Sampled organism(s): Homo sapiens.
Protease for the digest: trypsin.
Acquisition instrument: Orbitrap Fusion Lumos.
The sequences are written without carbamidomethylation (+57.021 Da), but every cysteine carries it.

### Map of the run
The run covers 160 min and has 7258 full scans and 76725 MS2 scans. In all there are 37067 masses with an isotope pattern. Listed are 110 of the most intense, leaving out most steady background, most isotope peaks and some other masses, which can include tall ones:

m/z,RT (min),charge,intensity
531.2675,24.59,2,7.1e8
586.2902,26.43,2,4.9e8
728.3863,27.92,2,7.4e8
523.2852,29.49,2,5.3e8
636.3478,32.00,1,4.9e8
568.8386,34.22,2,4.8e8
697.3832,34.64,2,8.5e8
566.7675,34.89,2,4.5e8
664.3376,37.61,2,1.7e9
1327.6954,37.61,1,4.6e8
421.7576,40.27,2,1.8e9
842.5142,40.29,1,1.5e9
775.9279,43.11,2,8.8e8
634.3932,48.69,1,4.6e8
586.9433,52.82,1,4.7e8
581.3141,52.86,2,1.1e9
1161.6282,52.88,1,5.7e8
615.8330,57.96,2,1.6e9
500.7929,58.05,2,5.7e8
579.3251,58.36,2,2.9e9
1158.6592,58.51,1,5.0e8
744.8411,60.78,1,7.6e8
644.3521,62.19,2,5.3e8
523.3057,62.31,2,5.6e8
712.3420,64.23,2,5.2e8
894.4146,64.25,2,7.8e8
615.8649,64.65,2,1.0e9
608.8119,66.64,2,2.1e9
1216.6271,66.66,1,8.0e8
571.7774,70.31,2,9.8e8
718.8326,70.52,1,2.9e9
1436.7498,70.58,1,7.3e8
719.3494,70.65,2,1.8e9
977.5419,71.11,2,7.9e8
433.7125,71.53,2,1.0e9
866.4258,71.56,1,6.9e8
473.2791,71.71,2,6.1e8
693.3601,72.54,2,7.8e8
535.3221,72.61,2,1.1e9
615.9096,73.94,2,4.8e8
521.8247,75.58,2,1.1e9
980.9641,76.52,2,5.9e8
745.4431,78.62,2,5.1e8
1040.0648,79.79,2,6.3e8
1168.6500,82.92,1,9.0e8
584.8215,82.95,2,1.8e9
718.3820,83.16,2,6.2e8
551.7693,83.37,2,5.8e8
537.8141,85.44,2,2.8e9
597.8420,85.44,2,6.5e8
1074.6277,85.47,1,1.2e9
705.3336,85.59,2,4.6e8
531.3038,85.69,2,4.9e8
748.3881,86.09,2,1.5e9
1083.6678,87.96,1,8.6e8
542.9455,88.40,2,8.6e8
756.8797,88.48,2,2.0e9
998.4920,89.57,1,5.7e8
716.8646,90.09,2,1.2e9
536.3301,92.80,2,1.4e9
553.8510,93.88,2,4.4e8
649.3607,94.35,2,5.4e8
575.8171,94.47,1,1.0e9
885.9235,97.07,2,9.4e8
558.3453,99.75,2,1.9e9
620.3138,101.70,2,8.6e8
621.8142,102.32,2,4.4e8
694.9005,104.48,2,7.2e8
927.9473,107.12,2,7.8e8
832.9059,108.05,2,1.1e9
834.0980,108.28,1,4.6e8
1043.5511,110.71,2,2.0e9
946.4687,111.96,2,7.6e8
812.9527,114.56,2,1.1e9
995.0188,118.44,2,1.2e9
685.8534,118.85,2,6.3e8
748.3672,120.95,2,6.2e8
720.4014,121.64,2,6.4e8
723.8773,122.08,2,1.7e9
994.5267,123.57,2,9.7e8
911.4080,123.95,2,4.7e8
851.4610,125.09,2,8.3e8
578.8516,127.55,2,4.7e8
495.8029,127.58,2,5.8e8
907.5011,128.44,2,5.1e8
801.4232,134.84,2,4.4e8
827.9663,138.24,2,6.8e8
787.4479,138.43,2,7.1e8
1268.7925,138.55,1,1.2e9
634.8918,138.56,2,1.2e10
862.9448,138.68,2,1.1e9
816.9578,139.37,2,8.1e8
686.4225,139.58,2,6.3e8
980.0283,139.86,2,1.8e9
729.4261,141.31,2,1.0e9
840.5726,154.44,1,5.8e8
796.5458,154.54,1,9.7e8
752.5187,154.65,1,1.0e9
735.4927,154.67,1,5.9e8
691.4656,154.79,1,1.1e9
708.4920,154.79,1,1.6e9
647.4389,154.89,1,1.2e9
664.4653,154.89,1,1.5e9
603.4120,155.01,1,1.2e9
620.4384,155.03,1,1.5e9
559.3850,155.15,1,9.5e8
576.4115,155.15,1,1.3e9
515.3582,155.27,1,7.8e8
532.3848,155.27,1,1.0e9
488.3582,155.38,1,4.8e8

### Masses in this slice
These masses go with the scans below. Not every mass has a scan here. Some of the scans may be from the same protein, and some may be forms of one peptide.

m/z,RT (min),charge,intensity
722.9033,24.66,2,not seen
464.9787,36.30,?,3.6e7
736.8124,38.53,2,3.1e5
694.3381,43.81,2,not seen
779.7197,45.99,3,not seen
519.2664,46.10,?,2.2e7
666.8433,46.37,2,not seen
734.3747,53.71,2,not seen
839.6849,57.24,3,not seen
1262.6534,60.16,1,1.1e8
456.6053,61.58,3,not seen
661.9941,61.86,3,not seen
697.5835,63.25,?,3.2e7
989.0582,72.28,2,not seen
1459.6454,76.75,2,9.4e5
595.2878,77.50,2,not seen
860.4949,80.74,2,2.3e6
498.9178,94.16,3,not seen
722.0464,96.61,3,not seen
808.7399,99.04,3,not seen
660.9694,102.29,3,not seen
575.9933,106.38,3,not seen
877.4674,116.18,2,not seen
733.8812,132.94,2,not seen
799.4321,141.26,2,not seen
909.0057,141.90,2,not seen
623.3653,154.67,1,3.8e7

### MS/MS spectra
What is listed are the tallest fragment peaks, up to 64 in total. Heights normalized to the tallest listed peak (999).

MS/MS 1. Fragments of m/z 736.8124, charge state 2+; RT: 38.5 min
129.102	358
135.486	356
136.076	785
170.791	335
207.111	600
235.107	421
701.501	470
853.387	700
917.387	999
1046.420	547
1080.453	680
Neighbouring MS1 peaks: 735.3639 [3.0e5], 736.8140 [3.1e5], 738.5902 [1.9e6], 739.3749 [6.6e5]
Peak assignments: 917.387 is y(7), 136.076 is immonium Y, 853.387 is y(7)-64, 1080.453 is y(8), 207.111 is a(2), 235.107 is b(2), 129.102 is y(1)-18
Match: FSGTYTCM[Oxidation]NTFK, probability 90%
Source protein: Short-chain dehydrogenase/reductase 3 (DHRS3, O75911)

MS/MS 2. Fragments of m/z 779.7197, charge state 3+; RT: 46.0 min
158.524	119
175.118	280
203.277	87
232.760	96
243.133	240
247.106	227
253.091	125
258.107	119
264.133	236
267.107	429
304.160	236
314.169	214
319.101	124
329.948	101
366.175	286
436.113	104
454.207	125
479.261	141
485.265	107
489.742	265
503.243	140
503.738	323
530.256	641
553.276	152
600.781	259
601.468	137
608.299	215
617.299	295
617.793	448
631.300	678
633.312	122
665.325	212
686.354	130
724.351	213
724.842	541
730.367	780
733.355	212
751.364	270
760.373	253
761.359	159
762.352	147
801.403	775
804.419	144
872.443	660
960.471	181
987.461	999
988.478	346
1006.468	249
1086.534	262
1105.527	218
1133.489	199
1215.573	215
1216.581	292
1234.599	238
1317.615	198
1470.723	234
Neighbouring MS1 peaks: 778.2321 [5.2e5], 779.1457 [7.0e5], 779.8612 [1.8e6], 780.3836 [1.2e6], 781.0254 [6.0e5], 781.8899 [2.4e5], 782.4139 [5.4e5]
Peak assignments: 987.461 is y(9), 730.367 is y(6), 801.403 is y(7), 631.300 is y(5), 872.443 is y(8), 530.256 is y(4), 724.842 is b(13)-17(2+), 617.793 is b(11)-17(2+), 503.738 is b(9)-17(2+), 617.299 is b(11)-18(2+), 1216.581 is y(11) 13C, 175.118 is y(1), 1086.534 is y(10), 1006.468 is b(9)-17, 304.160 is y(2), 264.133 is a(2), 1470.723 is y(14), 1105.527 is b(10)-17, 608.299 is y(11)(2+), 1215.573 is y(11), 724.351 is b(13)-18(2+), 733.355 is b(13)(2+), 553.276 is b(10)-17(2+), 503.243 is b(9)-18(2+), 454.207 is b(8)-17(2+), 258.107 is internal-DAA
Match: QYTSIHHGVVEVDAAVTPEER, probability 99%
Source protein: Amyloid-beta precursor protein (APP, P05067)

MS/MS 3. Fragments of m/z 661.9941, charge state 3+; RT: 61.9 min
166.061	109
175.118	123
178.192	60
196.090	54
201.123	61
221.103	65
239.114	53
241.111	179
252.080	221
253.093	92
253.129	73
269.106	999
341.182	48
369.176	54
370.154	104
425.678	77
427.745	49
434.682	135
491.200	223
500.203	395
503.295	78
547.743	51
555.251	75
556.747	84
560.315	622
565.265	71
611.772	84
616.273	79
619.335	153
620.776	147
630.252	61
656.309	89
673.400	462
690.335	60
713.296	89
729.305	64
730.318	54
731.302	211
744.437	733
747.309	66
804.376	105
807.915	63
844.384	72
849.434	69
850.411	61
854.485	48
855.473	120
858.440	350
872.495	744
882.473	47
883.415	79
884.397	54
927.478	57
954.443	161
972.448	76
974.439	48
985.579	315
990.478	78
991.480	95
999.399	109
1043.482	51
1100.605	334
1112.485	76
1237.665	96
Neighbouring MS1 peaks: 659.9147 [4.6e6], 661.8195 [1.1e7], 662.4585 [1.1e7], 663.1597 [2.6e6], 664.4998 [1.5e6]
Peak assignments: 269.106 is b(2), 872.495 is y(8), 744.437 is y(7), 560.315 is y(5), 673.400 is y(6), 500.203 is b(8)(2+), 858.440 is y(15)(2+), 1100.605 is y(10), 985.579 is y(9), 491.200 is b(8)-18(2+), 241.111 is a(2), 619.335 is y(11)(2+), 620.776 is b(10)(2+), 175.118 is y(1), 855.473 is y(8)-17, 999.399 is b(8), 370.154 is b(3), 1237.665 is y(11), 253.093 is internal-HD, 611.772 is b(10)-18(2+), 556.747 is b(9)(2+), 503.295 is y(4), 1112.485 is b(9), 849.434 is y(15)-18(2+), 747.309 is b(6), 221.103 is internal-HT-18, 729.305 is b(6)-18, 807.915 is y(14)(2+), 239.114 is internal-HT, 547.743 is b(9)-18(2+), 427.745 is y(8)-18(2+), 854.485 is y(8)-18
Match: MHTTFEHDIQALGTQVR, probability 99%
Source protein: Spectrin beta chain, non-erythrocytic 1 (SPTBN1, Q01082)

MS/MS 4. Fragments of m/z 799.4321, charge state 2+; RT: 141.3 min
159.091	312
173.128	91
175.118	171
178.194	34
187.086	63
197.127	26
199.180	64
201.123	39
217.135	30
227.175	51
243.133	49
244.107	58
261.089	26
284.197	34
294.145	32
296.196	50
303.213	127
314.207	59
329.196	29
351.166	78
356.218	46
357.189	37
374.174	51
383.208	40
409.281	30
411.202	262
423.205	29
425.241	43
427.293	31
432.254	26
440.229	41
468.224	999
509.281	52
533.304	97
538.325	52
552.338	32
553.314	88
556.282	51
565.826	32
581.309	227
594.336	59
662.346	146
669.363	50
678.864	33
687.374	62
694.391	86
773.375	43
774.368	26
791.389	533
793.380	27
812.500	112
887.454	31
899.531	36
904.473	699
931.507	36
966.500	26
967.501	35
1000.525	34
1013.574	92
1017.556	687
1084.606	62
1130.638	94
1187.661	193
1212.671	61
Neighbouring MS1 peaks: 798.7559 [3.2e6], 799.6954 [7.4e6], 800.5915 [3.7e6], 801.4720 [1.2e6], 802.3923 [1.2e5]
Peak assignments: 468.224 is b(4), 904.473 is y(7), 1017.556 is y(8), 791.389 is y(6), 159.091 is immonium W, 411.202 is b(3), 581.309 is b(5), 1187.661 is y(10), 175.118 is y(1), 662.346 is y(5), 303.213 is y(2), 533.304 is y(4), 1130.638 is y(9), 553.314 is a(5), 694.391 is b(6), 199.180 is internal-LL-28, 687.374 is y(11)(2+), 594.336 is y(10)(2+), 244.107 is internal-WG, 509.281 is y(8)(2+), 227.175 is internal-LL, 243.133 is internal-IE, 356.218 is internal-LIE, 773.375 is y(6)-18, 440.229 is a(4), 383.208 is a(3), 357.189 is internal-LWG, 1000.525 is y(8)-17, 284.197 is internal-GLL, 678.864 is y(11)-17(2+), 565.826 is y(9)(2+), 887.454 is y(7)-17, 432.254 is y(3), 197.127 is a(2), 774.368 is y(6)-17
Match: [Gln->pyro-Glu]-QLWGLLIEETEKR, probability 99%
Source protein: Spectrin beta chain, non-erythrocytic 1 (SPTBN1, Q01082)

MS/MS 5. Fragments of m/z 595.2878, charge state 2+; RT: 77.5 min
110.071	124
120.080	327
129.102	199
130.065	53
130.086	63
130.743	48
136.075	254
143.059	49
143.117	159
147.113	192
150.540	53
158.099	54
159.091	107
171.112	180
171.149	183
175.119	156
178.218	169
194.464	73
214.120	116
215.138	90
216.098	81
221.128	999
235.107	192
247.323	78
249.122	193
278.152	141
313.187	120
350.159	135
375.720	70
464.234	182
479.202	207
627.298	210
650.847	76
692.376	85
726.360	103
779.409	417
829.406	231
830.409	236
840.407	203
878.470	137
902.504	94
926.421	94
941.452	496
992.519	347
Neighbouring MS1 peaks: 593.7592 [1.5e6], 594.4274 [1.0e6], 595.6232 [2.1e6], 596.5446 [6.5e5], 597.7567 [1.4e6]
Peak assignments: 221.128 is a(2), 941.452 is y(7), 120.080 is immonium F, 136.075 is immonium Y, 627.298 is y(4), 840.407 is y(6), 129.102 is y(1)-18, 249.122 is b(2), 147.113 is y(1), 464.234 is y(3), 278.152 is y(2), 214.120 is internal-NV, 159.091 is immonium W, 726.360 is b(6), 216.098 is internal-TN, 130.086 is y(1)-17
Match: TFTNVYWMK, probability 99%
Source protein: Peptide deformylase, mitochondrial (PDF, Q9HBH1)
Likely interfering peptide: VVNVSSIMSVR, 2+, precursor 595.83. Ions: 175.119 is y(1), 313.187 is b(3), 692.376 is y(6), 779.409 is y(7), 878.470 is y(8), 992.519 is y(9)

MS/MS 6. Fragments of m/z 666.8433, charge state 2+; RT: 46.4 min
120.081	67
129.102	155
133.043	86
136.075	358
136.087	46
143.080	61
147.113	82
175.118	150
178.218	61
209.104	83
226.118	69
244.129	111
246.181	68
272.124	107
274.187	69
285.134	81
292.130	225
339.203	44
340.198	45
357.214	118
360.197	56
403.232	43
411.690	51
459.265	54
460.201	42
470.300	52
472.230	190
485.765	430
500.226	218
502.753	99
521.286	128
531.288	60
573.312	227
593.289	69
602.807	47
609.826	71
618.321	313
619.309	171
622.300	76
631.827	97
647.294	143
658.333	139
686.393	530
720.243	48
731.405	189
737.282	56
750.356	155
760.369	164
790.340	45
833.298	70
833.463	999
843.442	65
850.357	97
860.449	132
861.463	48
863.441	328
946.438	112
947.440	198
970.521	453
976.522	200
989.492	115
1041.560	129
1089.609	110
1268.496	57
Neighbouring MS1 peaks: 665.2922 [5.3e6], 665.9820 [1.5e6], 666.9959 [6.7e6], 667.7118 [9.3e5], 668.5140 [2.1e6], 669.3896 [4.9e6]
Peak assignments: 833.463 is y(7), 686.393 is y(6), 970.521 is y(8), 485.765 is y(8)(2+), 136.075 is immonium Y, 573.312 is y(5), 292.130 is b(3), 500.226 is b(5), 472.230 is a(5), 760.369 is b(7), 175.118 is y(1), 647.294 is b(6), 658.333 is precursor-17(2+), 1041.560 is y(9), 521.286 is y(9)(2+), 209.104 is internal-AH, 285.134 is internal-HF, 120.081 is immonium F, 360.197 is y(3), 459.265 is y(4), 602.807 is y(10)(2+)
Match: AGYAHFLNVQGR, probability 99%
Source protein: Iron-sulfur cluster assembly factor IBA57, mitochondrial (IBA57, Q5T440)
Likely interfering peptide: NPCHNGGLCEEISQEVR, 3+, precursor 666.96. Ions: 274.187 is y(2), 403.232 is y(3), 531.288 is y(4), 618.321 is y(5), 731.405 is y(6), 737.282 is b(7), 850.357 is b(8), 860.449 is y(7), 989.492 is y(8)

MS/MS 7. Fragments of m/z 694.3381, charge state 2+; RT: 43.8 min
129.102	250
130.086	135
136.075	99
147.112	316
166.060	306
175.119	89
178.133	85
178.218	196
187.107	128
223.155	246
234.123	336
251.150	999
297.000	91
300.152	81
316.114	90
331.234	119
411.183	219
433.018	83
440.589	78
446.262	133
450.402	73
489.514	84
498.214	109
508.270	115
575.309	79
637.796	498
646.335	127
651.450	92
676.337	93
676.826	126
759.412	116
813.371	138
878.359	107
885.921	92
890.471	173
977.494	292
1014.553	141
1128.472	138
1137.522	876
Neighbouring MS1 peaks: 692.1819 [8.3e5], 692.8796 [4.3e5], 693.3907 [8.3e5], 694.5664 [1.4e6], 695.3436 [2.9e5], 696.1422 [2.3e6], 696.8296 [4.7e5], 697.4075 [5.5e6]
Peak assignments: 251.150 is b(2), 1137.522 is y(10), 637.796 is y(11)(2+), 147.112 is y(1), 977.494 is y(9), 129.102 is y(1)-18, 223.155 is a(2), 411.183 is b(3), 890.471 is y(8), 1128.472 is b(10), 813.371 is b(7), 130.086 is y(1)-17, 446.262 is y(4), 646.335 is y(6), 331.234 is y(3), 759.412 is y(7), 498.214 is b(4), 316.114 is internal-AED, 300.152 is internal-DAI, 575.309 is y(5)
Match: LHCSMLAEDAIK, probability 99%
Source protein: Iron-sulfur cluster assembly enzyme ISCU (ISCU, Q9H1K1)

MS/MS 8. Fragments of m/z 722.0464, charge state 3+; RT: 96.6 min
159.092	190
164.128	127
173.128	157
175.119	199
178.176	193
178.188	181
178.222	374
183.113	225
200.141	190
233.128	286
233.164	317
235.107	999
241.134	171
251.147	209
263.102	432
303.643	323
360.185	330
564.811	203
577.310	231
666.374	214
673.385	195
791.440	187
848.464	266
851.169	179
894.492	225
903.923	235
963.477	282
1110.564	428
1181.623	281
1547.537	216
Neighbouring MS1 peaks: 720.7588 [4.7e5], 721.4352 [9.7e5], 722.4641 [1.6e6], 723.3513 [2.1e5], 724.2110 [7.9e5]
Peak assignments: 360.185 is b(6)(2+), 303.643 is b(5)(2+), 848.464 is y(8), 577.310 is y(5), 175.119 is y(1), 791.440 is y(7)
Match: HSPFHLLAGLQDGTLAAYPR, probability 90%
Source protein: Rho guanine nucleotide exchange factor 10-like protein (ARHGEF10L, Q9HCE6)

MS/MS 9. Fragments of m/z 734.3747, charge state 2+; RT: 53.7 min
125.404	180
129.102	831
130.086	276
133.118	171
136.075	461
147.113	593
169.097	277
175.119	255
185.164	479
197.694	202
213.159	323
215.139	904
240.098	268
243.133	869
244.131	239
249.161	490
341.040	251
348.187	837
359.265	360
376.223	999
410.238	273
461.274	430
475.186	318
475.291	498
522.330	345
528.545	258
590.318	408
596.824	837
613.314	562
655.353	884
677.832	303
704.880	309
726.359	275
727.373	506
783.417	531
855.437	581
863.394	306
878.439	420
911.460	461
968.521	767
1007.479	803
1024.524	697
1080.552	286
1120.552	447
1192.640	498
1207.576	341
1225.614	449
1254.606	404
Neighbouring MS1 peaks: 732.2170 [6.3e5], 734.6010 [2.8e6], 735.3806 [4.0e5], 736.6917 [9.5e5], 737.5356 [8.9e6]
Peak assignments: 215.139 is a(2), 243.133 is b(2), 348.187 is y(3), 129.102 is y(1)-18, 1007.479 is b(8), 968.521 is y(8), 147.113 is y(1), 855.437 is y(7), 613.314 is b(5), 727.373 is y(6), 1225.614 is y(10), 1120.552 is b(9), 461.274 is y(4), 878.439 is b(7), 590.318 is y(5), 1207.576 is b(10), 677.832 is y(11)(2+), 130.086 is y(1)-17, 244.131 is y(2)-17
Match: LEEQLQHEISNK, probability 99%
Source protein: Kinectin (KTN1, Q86UP2)

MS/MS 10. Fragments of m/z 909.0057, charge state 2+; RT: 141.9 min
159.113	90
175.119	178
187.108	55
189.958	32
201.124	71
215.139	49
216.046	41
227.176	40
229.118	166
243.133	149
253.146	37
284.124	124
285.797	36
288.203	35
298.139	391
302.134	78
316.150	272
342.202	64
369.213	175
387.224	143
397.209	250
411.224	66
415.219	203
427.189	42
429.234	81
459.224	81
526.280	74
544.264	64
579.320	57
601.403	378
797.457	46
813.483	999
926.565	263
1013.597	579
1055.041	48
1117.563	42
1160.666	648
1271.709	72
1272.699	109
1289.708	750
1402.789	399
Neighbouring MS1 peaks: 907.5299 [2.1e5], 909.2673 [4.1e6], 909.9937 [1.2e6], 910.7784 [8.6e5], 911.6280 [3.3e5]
Peak assignments: 813.483 is y(7), 1289.708 is y(11), 1160.666 is y(10), 1013.597 is y(9), 1402.789 is y(12), 298.139 is b(3)-18, 601.403 is y(5), 316.150 is b(3), 926.565 is y(8), 397.209 is b(4)-18, 415.219 is b(4), 175.119 is y(1), 229.118 is b(2), 243.133 is internal-IE, 387.224 is a(4), 284.124 is internal-DSV-18, 159.113 is internal-SV-28, 429.234 is internal-SVIE, 302.134 is internal-DSV, 1271.709 is y(11)-18, 201.124 is a(2), 342.202 is internal-VIE, 187.108 is internal-SV, 215.139 is internal-IE-28, 227.176 is internal-LL, 288.203 is y(2)
Match: LDSVIEFSIPDSLLIR, probability 99%
Source protein: Adenylate kinase 2, mitochondrial (AK2, P54819)

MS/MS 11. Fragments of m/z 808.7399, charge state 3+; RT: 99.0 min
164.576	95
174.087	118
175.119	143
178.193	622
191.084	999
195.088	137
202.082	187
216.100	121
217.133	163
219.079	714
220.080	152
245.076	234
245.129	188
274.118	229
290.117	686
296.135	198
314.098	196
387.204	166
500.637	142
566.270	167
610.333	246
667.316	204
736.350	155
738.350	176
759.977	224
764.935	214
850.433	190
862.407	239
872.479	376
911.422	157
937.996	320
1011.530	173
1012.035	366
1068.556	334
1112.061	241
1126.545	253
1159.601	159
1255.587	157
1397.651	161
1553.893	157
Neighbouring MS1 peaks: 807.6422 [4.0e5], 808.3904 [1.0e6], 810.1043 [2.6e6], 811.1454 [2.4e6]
Peak assignments: 872.479 is y(15)(2+), 1012.035 is y(17)(2+) 13C, 1068.556 is y(18)(2+), 937.996 is y(16)(2+), 1112.061 is y(19)(2+), 764.935 is y(13)(2+), 202.082 is b(2), 1011.530 is y(17)(2+), 911.422 is b(16)-18(2+), 175.119 is y(1), 174.087 is a(2)
Match: NSSNFMNTTNFQSLRPLPSIR, probability 90%
Source protein: Intermembrane lipid transfer protein VPS13B (VPS13B, Q7Z7G8)

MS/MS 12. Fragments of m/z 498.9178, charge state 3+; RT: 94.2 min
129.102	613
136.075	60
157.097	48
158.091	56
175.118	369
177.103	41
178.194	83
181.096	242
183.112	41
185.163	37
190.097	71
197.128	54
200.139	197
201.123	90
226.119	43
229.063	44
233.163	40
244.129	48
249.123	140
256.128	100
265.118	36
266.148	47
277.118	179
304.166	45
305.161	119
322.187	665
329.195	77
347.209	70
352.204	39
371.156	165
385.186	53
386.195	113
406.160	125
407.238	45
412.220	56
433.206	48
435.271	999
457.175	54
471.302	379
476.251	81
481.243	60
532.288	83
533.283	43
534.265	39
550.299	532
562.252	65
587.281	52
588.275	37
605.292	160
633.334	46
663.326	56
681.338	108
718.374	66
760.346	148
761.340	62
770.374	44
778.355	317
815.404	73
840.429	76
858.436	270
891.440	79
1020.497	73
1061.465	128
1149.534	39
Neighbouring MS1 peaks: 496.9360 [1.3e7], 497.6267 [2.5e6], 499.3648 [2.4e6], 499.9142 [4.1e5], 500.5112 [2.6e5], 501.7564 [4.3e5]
Peak assignments: nothing assigned
Match: none found

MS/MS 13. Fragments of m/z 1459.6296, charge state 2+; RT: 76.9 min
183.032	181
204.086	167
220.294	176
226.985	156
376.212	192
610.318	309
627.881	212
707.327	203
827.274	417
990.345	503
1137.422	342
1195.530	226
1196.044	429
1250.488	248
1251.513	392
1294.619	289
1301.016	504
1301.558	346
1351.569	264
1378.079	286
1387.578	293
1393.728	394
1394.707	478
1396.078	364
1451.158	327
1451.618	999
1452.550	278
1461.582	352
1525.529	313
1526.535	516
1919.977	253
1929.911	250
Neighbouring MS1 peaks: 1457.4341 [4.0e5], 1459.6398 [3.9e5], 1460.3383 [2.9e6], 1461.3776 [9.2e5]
Peak assignments: 1526.535 is b(12) 13C, 990.345 is b(8), 827.274 is b(7), 1393.728 is y(12), 1301.558 is y(21)-17(2+), 1137.422 is b(9), 1525.529 is b(12), 610.318 is y(5), 1294.619 is y(11), 1378.079 is b(23)-17(2+), 1250.488 is b(10)
Match: [Gln->pyro-Glu]-QMGTECHYFICDVGNREEVYQTAK, probability 90%
Source protein: Short-chain dehydrogenase/reductase 3 (DHRS3, O75911)

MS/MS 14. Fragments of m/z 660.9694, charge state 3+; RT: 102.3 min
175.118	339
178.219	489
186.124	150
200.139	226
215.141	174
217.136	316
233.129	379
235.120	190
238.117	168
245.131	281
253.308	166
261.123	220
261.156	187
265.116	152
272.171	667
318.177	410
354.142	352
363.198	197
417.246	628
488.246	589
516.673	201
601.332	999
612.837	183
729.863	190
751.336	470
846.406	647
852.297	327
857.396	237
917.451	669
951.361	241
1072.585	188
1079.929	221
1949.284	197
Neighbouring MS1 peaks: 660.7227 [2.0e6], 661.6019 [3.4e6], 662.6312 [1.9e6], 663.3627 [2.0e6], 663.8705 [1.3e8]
Peak assignments: 601.332 is y(5), 917.451 is y(8), 272.171 is y(2), 846.406 is y(7), 488.246 is y(4), 354.142 is b(3)-18, 175.118 is y(1), 852.297 is b(7), 217.136 is internal-MI-28, 245.131 is internal-MI, 951.361 is b(8)
Match: EQNYSDDVLANMISEPR, probability 99%
Source protein: Amyloid-beta precursor protein (APP, P05067)

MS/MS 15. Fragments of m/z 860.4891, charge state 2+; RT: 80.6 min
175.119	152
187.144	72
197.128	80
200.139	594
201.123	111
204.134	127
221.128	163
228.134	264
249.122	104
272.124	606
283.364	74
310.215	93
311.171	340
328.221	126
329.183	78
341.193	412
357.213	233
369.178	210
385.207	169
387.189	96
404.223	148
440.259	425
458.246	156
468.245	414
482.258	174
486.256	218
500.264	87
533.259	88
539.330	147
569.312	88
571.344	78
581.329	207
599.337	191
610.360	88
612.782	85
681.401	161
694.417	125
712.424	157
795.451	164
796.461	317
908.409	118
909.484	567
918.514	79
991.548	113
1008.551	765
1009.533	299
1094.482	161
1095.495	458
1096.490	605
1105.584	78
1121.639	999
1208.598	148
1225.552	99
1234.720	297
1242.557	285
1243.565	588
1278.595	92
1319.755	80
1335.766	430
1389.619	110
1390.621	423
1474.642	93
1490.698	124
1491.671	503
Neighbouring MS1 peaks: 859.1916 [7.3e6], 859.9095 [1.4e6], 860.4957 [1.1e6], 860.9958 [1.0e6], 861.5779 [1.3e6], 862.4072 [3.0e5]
Peak assignments: 1121.639 is y(11), 1008.551 is y(10), 272.124 is b(3), 909.484 is y(9), 1335.766 is y(13), 440.259 is y(4), 468.245 is b(5)-18, 341.193 is y(3), 1234.720 is y(12), 357.213 is a(4), 486.256 is b(5), 581.329 is b(6)-18, 599.337 is b(6), 385.207 is b(4), 795.451 is y(8), 681.401 is y(7), 712.424 is b(7), 539.330 is y(5), 204.134 is y(2), 328.221 is internal-ITI, 694.417 is b(7)-18, 387.189 is internal-GDIT, 610.360 is y(6), 571.344 is a(6)
Match: VGDITILVNNAAVVHGK, probability 99%
Source protein: Short-chain dehydrogenase/reductase 3 (DHRS3, O75911)

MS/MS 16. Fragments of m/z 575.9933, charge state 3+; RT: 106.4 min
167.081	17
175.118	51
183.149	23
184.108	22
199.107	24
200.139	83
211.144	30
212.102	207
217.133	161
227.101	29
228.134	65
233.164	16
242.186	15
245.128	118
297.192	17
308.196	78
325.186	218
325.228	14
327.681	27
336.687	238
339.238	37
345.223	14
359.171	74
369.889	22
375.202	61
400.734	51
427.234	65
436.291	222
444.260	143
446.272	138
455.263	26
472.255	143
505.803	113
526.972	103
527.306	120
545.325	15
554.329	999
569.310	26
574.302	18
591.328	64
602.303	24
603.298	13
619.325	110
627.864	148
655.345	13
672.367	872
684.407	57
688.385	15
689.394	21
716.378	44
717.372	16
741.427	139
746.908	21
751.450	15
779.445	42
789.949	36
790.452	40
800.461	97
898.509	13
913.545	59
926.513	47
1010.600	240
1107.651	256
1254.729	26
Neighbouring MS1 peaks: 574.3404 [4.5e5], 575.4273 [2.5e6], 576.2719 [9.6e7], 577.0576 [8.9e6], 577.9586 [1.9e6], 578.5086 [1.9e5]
Peak assignments: 554.329 is y(10)(2+), 672.367 is y(6), 1107.651 is y(10), 1010.600 is y(9), 336.687 is y(6)(2+), 436.291 is internal-PPLK, 325.186 is internal-PNL, 212.102 is internal-PN, 217.133 is a(2), 627.864 is y(11)(2+), 472.255 is b(4), 444.260 is a(4), 741.427 is y(13)(2+), 446.272 is y(4), 527.306 is y(14)(3+) 13C, 245.128 is b(2), 505.803 is y(9)(2+), 619.325 is b(5), 526.972 is y(14)(3+), 800.461 is y(7), 200.139 is internal-NL-28, 308.196 is internal-PPL, 359.171 is b(3), 228.134 is internal-NL, 591.328 is a(5), 375.202 is internal-NLF, 913.545 is y(8), 684.407 is y(12)(2+), 175.118 is y(1), 400.734 is y(7)(2+), 926.513 is b(8), 716.378 is b(6), 790.452 is y(14)(2+) 13C, 339.238 is internal-PLK, 789.949 is y(14)(2+), 211.144 is internal-PL, 227.101 is internal-PE, 327.681 is y(6)-18(2+), 455.263 is internal-LFPP, 1254.729 is y(11), 569.310 is internal-PNLFP, 199.107 is internal-PE-28, 183.149 is internal-PL-28, 184.108 is internal-PN-28, 242.186 is internal-LK, 688.385 is a(6), 545.325 is y(10)-18(2+), 345.223 is y(3), 655.345 is y(6)-17
Match: FPNLFPPLKPETVAR, probability 99%
Source protein: Short-chain dehydrogenase/reductase 3 (DHRS3, O75911)

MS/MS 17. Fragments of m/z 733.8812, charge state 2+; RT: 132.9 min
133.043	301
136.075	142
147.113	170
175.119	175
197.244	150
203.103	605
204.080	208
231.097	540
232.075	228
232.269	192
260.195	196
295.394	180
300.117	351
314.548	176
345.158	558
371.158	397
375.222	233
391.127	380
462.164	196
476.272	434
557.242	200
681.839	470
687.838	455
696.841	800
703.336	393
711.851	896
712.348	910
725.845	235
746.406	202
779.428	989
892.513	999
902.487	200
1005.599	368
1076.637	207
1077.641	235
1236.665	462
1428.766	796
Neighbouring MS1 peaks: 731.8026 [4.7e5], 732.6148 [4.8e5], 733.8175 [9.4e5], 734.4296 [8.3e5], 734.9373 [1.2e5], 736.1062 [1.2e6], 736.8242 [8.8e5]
Peak assignments: 892.513 is y(8), 779.428 is y(7), 203.103 is a(2), 345.158 is internal-CAL, 231.097 is b(2), 1236.665 is y(11), 476.272 is y(4), 391.127 is b(3), 1005.599 is y(9), 133.043 is immonium C(cam), 1077.641 is y(10) 13C, 375.222 is y(3), 232.075 is internal-CA, 204.080 is internal-CA-28, 1076.637 is y(10), 557.242 is b(5)-18, 260.195 is y(2), 462.164 is b(4), 147.113 is y(1)
Match: TECALLGFVTDLK, probability 99%
Source protein: Plasma membrane calcium-transporting ATPase 4 (ATP2B4, P23634)

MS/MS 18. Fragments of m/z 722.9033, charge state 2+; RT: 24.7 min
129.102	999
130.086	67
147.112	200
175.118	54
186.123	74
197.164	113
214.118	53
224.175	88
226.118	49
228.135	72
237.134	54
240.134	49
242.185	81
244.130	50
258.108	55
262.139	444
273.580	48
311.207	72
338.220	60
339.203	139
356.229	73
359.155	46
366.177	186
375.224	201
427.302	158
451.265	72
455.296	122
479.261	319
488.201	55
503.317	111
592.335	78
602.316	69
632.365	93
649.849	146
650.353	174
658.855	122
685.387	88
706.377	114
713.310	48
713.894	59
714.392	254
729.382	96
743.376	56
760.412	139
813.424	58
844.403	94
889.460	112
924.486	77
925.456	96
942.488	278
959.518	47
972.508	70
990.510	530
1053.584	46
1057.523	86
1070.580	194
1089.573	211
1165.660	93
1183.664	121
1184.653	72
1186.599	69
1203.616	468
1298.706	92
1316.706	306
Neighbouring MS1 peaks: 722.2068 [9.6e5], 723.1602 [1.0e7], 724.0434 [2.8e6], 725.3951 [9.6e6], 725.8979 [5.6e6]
Peak assignments: 129.102 is y(1)-18, 990.510 is y(8), 1203.616 is y(10), 262.139 is y(2), 1316.706 is y(11), 942.488 is b(8), 714.392 is precursor-17(2+), 1089.573 is y(9), 375.224 is y(3), 147.112 is y(1), 1070.580 is b(9), 650.353 is b(11)(2+) 13C, 427.302 is a(4), 649.849 is b(11)(2+), 339.203 is b(3)-17, 760.412 is y(6), 455.296 is b(4), 658.855 is y(11)(2+), 1183.664 is b(10), 889.460 is y(7), 503.317 is y(4), 925.456 is b(8)-17, 1165.660 is b(10)-18, 632.365 is y(5), 224.175 is b(2)-18, 685.387 is b(6), 242.185 is b(2), 592.335 is b(10)(2+), 924.486 is b(8)-18, 186.123 is internal-NV-28, 356.229 is b(3), 228.135 is internal-LN, 602.316 is y(10)(2+), 1186.599 is y(10)-17, 130.086 is y(1)-17, 338.220 is b(3)-18, 713.894 is precursor-18(2+), 488.201 is internal-TEQE, 258.108 is internal-EQ, 214.118 is internal-NV, 244.130 is y(2)-18, 359.155 is internal-TEQ
Match: KLNVTEQEKIDK, probability 99%
Source protein: Alpha-enolase (ENO1, P06733)

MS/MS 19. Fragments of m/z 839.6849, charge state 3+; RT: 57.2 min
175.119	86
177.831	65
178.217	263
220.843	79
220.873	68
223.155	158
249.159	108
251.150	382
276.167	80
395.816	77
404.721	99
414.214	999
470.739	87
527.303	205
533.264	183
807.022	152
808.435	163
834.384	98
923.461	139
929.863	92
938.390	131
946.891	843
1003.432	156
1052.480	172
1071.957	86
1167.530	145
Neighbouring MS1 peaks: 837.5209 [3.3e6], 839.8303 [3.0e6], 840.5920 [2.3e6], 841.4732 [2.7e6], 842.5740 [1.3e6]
Peak assignments: nothing assigned
Match: none found

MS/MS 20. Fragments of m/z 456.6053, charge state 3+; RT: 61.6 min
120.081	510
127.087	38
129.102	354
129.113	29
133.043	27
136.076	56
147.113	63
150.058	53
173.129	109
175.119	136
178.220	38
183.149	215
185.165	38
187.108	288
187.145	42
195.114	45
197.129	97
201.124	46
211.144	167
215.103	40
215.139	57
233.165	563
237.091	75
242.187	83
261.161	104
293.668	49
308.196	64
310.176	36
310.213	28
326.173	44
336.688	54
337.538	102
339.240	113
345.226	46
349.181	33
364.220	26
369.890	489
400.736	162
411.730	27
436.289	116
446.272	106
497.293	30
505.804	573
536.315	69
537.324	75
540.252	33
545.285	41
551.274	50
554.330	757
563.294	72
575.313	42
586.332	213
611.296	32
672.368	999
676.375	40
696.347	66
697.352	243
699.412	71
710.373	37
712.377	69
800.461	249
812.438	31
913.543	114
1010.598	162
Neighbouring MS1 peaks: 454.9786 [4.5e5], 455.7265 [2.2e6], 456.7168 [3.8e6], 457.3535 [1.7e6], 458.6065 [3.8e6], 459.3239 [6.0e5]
Compared with scan 16, this peptide measures about 358.16 Da lighter. The peaks in common include that scan's y(6), y(6)(2+), y(7), y(7)(2+), y(8), y(9), y(9)(2+) and y(10)(2+). Moved by the same mass: that scan's b(5) to 261.161 (b(2) here).
Peak assignments: 672.368 is y(6), 554.330 is y(10)(2+), 505.804 is y(9)(2+), 233.165 is a(2), 120.081 is immonium F, 369.890 is y(10)(3+), 800.461 is y(7), 183.149 is internal-PL-28, 211.144 is internal-PL, 400.736 is y(7)(2+), 1010.598 is y(9), 175.119 is y(1), 436.289 is internal-PPLK, 913.543 is y(8), 339.240 is internal-PLK, 173.129 is internal-TV-28, 446.272 is y(4), 261.161 is b(2), 337.538 is y(9)(3+), 242.187 is internal-LK, 308.196 is internal-PPL, 336.688 is y(6)(2+), 345.226 is y(3), 201.124 is internal-TV, 195.114 is internal-PP, 575.313 is y(5), 497.293 is y(9)-17(2+), 129.113 is immonium R
Match: LFPPLKPETVAR, probability 99%
Source protein: Short-chain dehydrogenase/reductase 3 (DHRS3, O75911)

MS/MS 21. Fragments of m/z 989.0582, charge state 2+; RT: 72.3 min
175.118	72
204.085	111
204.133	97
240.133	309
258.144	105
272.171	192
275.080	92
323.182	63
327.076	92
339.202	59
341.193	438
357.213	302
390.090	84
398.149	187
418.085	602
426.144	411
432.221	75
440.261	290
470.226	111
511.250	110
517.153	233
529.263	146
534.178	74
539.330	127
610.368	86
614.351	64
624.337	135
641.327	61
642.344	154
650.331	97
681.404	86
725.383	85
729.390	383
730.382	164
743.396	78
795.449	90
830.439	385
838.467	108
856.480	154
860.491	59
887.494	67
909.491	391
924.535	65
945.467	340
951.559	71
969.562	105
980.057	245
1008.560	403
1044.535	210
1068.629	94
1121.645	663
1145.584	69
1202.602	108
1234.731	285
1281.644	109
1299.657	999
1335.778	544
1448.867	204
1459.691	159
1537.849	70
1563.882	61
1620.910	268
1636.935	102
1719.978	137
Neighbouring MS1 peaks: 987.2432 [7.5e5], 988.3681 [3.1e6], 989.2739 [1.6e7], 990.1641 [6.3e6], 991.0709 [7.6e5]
Against scan 15, this peptide measures about 257.14 Da heavier. Shared peaks include scan 15's y(6), y(7), y(8), y(9), y(10), y(11), y(12) and y(13). Shifted by that mass: scan 15's b(3) to 529.263 (b(5) here), b(4) to 642.344 (b(6) here), b(5) to 743.396 (b(7) here), b(6) to 856.480 (b(8) here), b(7) to 969.562 (b(9) here).
Peak assignments: 1121.645 is y(11), 1335.778 is y(13), 341.193 is y(3), 1008.560 is y(10), 909.491 is y(9), 240.133 is b(2)-18, 357.213 is b(3), 440.261 is y(4), 1234.731 is y(12), 1620.910 is y(16), 980.057 is precursor-18(2+), 1448.867 is y(14), 856.480 is b(8), 642.344 is b(6), 529.263 is b(5), 1719.978 is y(17), 624.337 is b(6)-18, 539.330 is y(5), 511.250 is b(5)-18, 838.467 is b(8)-18, 258.144 is b(2), 969.562 is b(9), 1636.935 is b(16), 204.133 is y(2), 1068.629 is b(10), 795.449 is y(8), 610.368 is y(6), 681.404 is y(7), 725.383 is b(7)-18, 743.396 is b(7), 951.559 is b(9)-18, 1537.849 is b(15), 887.494 is b(17)(2+), 924.535 is y(18)(2+), 614.351 is a(6), 323.182 is y(3)-18, 1563.882 is y(15), 339.202 is b(3)-18, 860.491 is y(17)(2+)
Match: EKVGDITILVNNAAVVHGK, probability 99%
Source protein: Short-chain dehydrogenase/reductase 3 (DHRS3, O75911)

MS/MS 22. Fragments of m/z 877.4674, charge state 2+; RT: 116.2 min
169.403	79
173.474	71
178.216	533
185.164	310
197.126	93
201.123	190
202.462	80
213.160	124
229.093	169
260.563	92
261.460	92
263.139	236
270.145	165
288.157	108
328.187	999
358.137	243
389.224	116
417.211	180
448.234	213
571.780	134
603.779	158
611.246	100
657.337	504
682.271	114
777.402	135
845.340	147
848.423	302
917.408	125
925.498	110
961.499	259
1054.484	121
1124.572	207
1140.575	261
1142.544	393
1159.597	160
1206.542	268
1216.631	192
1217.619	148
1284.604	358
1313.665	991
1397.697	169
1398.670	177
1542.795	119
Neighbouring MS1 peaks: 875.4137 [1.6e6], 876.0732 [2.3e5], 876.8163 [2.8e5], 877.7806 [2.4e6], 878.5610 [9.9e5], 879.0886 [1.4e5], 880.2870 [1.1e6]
Peak assignments: 328.187 is b(3), 1313.665 is y(13), 657.337 is y(5), 185.164 is a(2), 1159.597 is y(11), 571.780 is y(11)-17(2+), 213.160 is b(2)
Match: VIDLPGGGAAFVMEHLK, probability 90%
Source protein: Fructosamine-3-kinase (FN3K, Q9H479)

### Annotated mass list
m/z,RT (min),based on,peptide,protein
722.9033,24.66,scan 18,KLNVTEQEKIDK,ENO1
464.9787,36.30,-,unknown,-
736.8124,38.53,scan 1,FSGTYTCM[Oxidation]NTFK,DHRS3
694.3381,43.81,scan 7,LHCSMLAEDAIK,ISCU
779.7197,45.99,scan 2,QYTSIHHGVVEVDAAVTPEER,APP
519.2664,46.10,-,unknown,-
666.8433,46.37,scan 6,AGYAHFLNVQGR,IBA57
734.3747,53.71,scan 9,LEEQLQHEISNK,KTN1
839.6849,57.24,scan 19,unknown,-
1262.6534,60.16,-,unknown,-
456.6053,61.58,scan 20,LFPPLKPETVAR,DHRS3
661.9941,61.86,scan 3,MHTTFEHDIQALGTQVR,SPTBN1
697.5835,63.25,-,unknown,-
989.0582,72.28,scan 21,EKVGDITILVNNAAVVHGK,DHRS3
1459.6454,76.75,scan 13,[Gln->pyro-Glu]-QMGTECHYFICDVGNREEVYQTAK,DHRS3
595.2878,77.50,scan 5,TFTNVYWMK,PDF
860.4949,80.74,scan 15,VGDITILVNNAAVVHGK,DHRS3
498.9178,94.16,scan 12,unknown,-
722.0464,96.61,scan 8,HSPFHLLAGLQDGTLAAYPR,ARHGEF10L
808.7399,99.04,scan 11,NSSNFMNTTNFQSLRPLPSIR,VPS13B
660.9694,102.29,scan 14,EQNYSDDVLANMISEPR,APP
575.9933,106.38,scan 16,FPNLFPPLKPETVAR,DHRS3
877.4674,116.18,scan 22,VIDLPGGGAAFVMEHLK,FN3K
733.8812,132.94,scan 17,TECALLGFVTDLK,ATP2B4
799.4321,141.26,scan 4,[Gln->pyro-Glu]-QLWGLLIEETEKR,SPTBN1
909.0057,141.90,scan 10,LDSVIEFSIPDSLLIR,AK2
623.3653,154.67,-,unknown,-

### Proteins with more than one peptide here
- Scans 1, 13, 15, 16, 20 and 21: 6 peptides of Short-chain dehydrogenase/reductase 3 (DHRS3, O75911). These scans cover residues 85-108, 112-130, 234-248 and 288-299 of its 302 residues.
- Scans 2 and 14: 2 peptides of Amyloid-beta precursor protein (APP, P05067). These scans cover residues 569-585 and 727-747 of its 770 residues.
- Scans 3 and 4: 2 peptides of Spectrin beta chain, non-erythrocytic 1 (SPTBN1, Q01082). These scans cover residues 1572-1584 and 1845-1861 of its 2364 residues.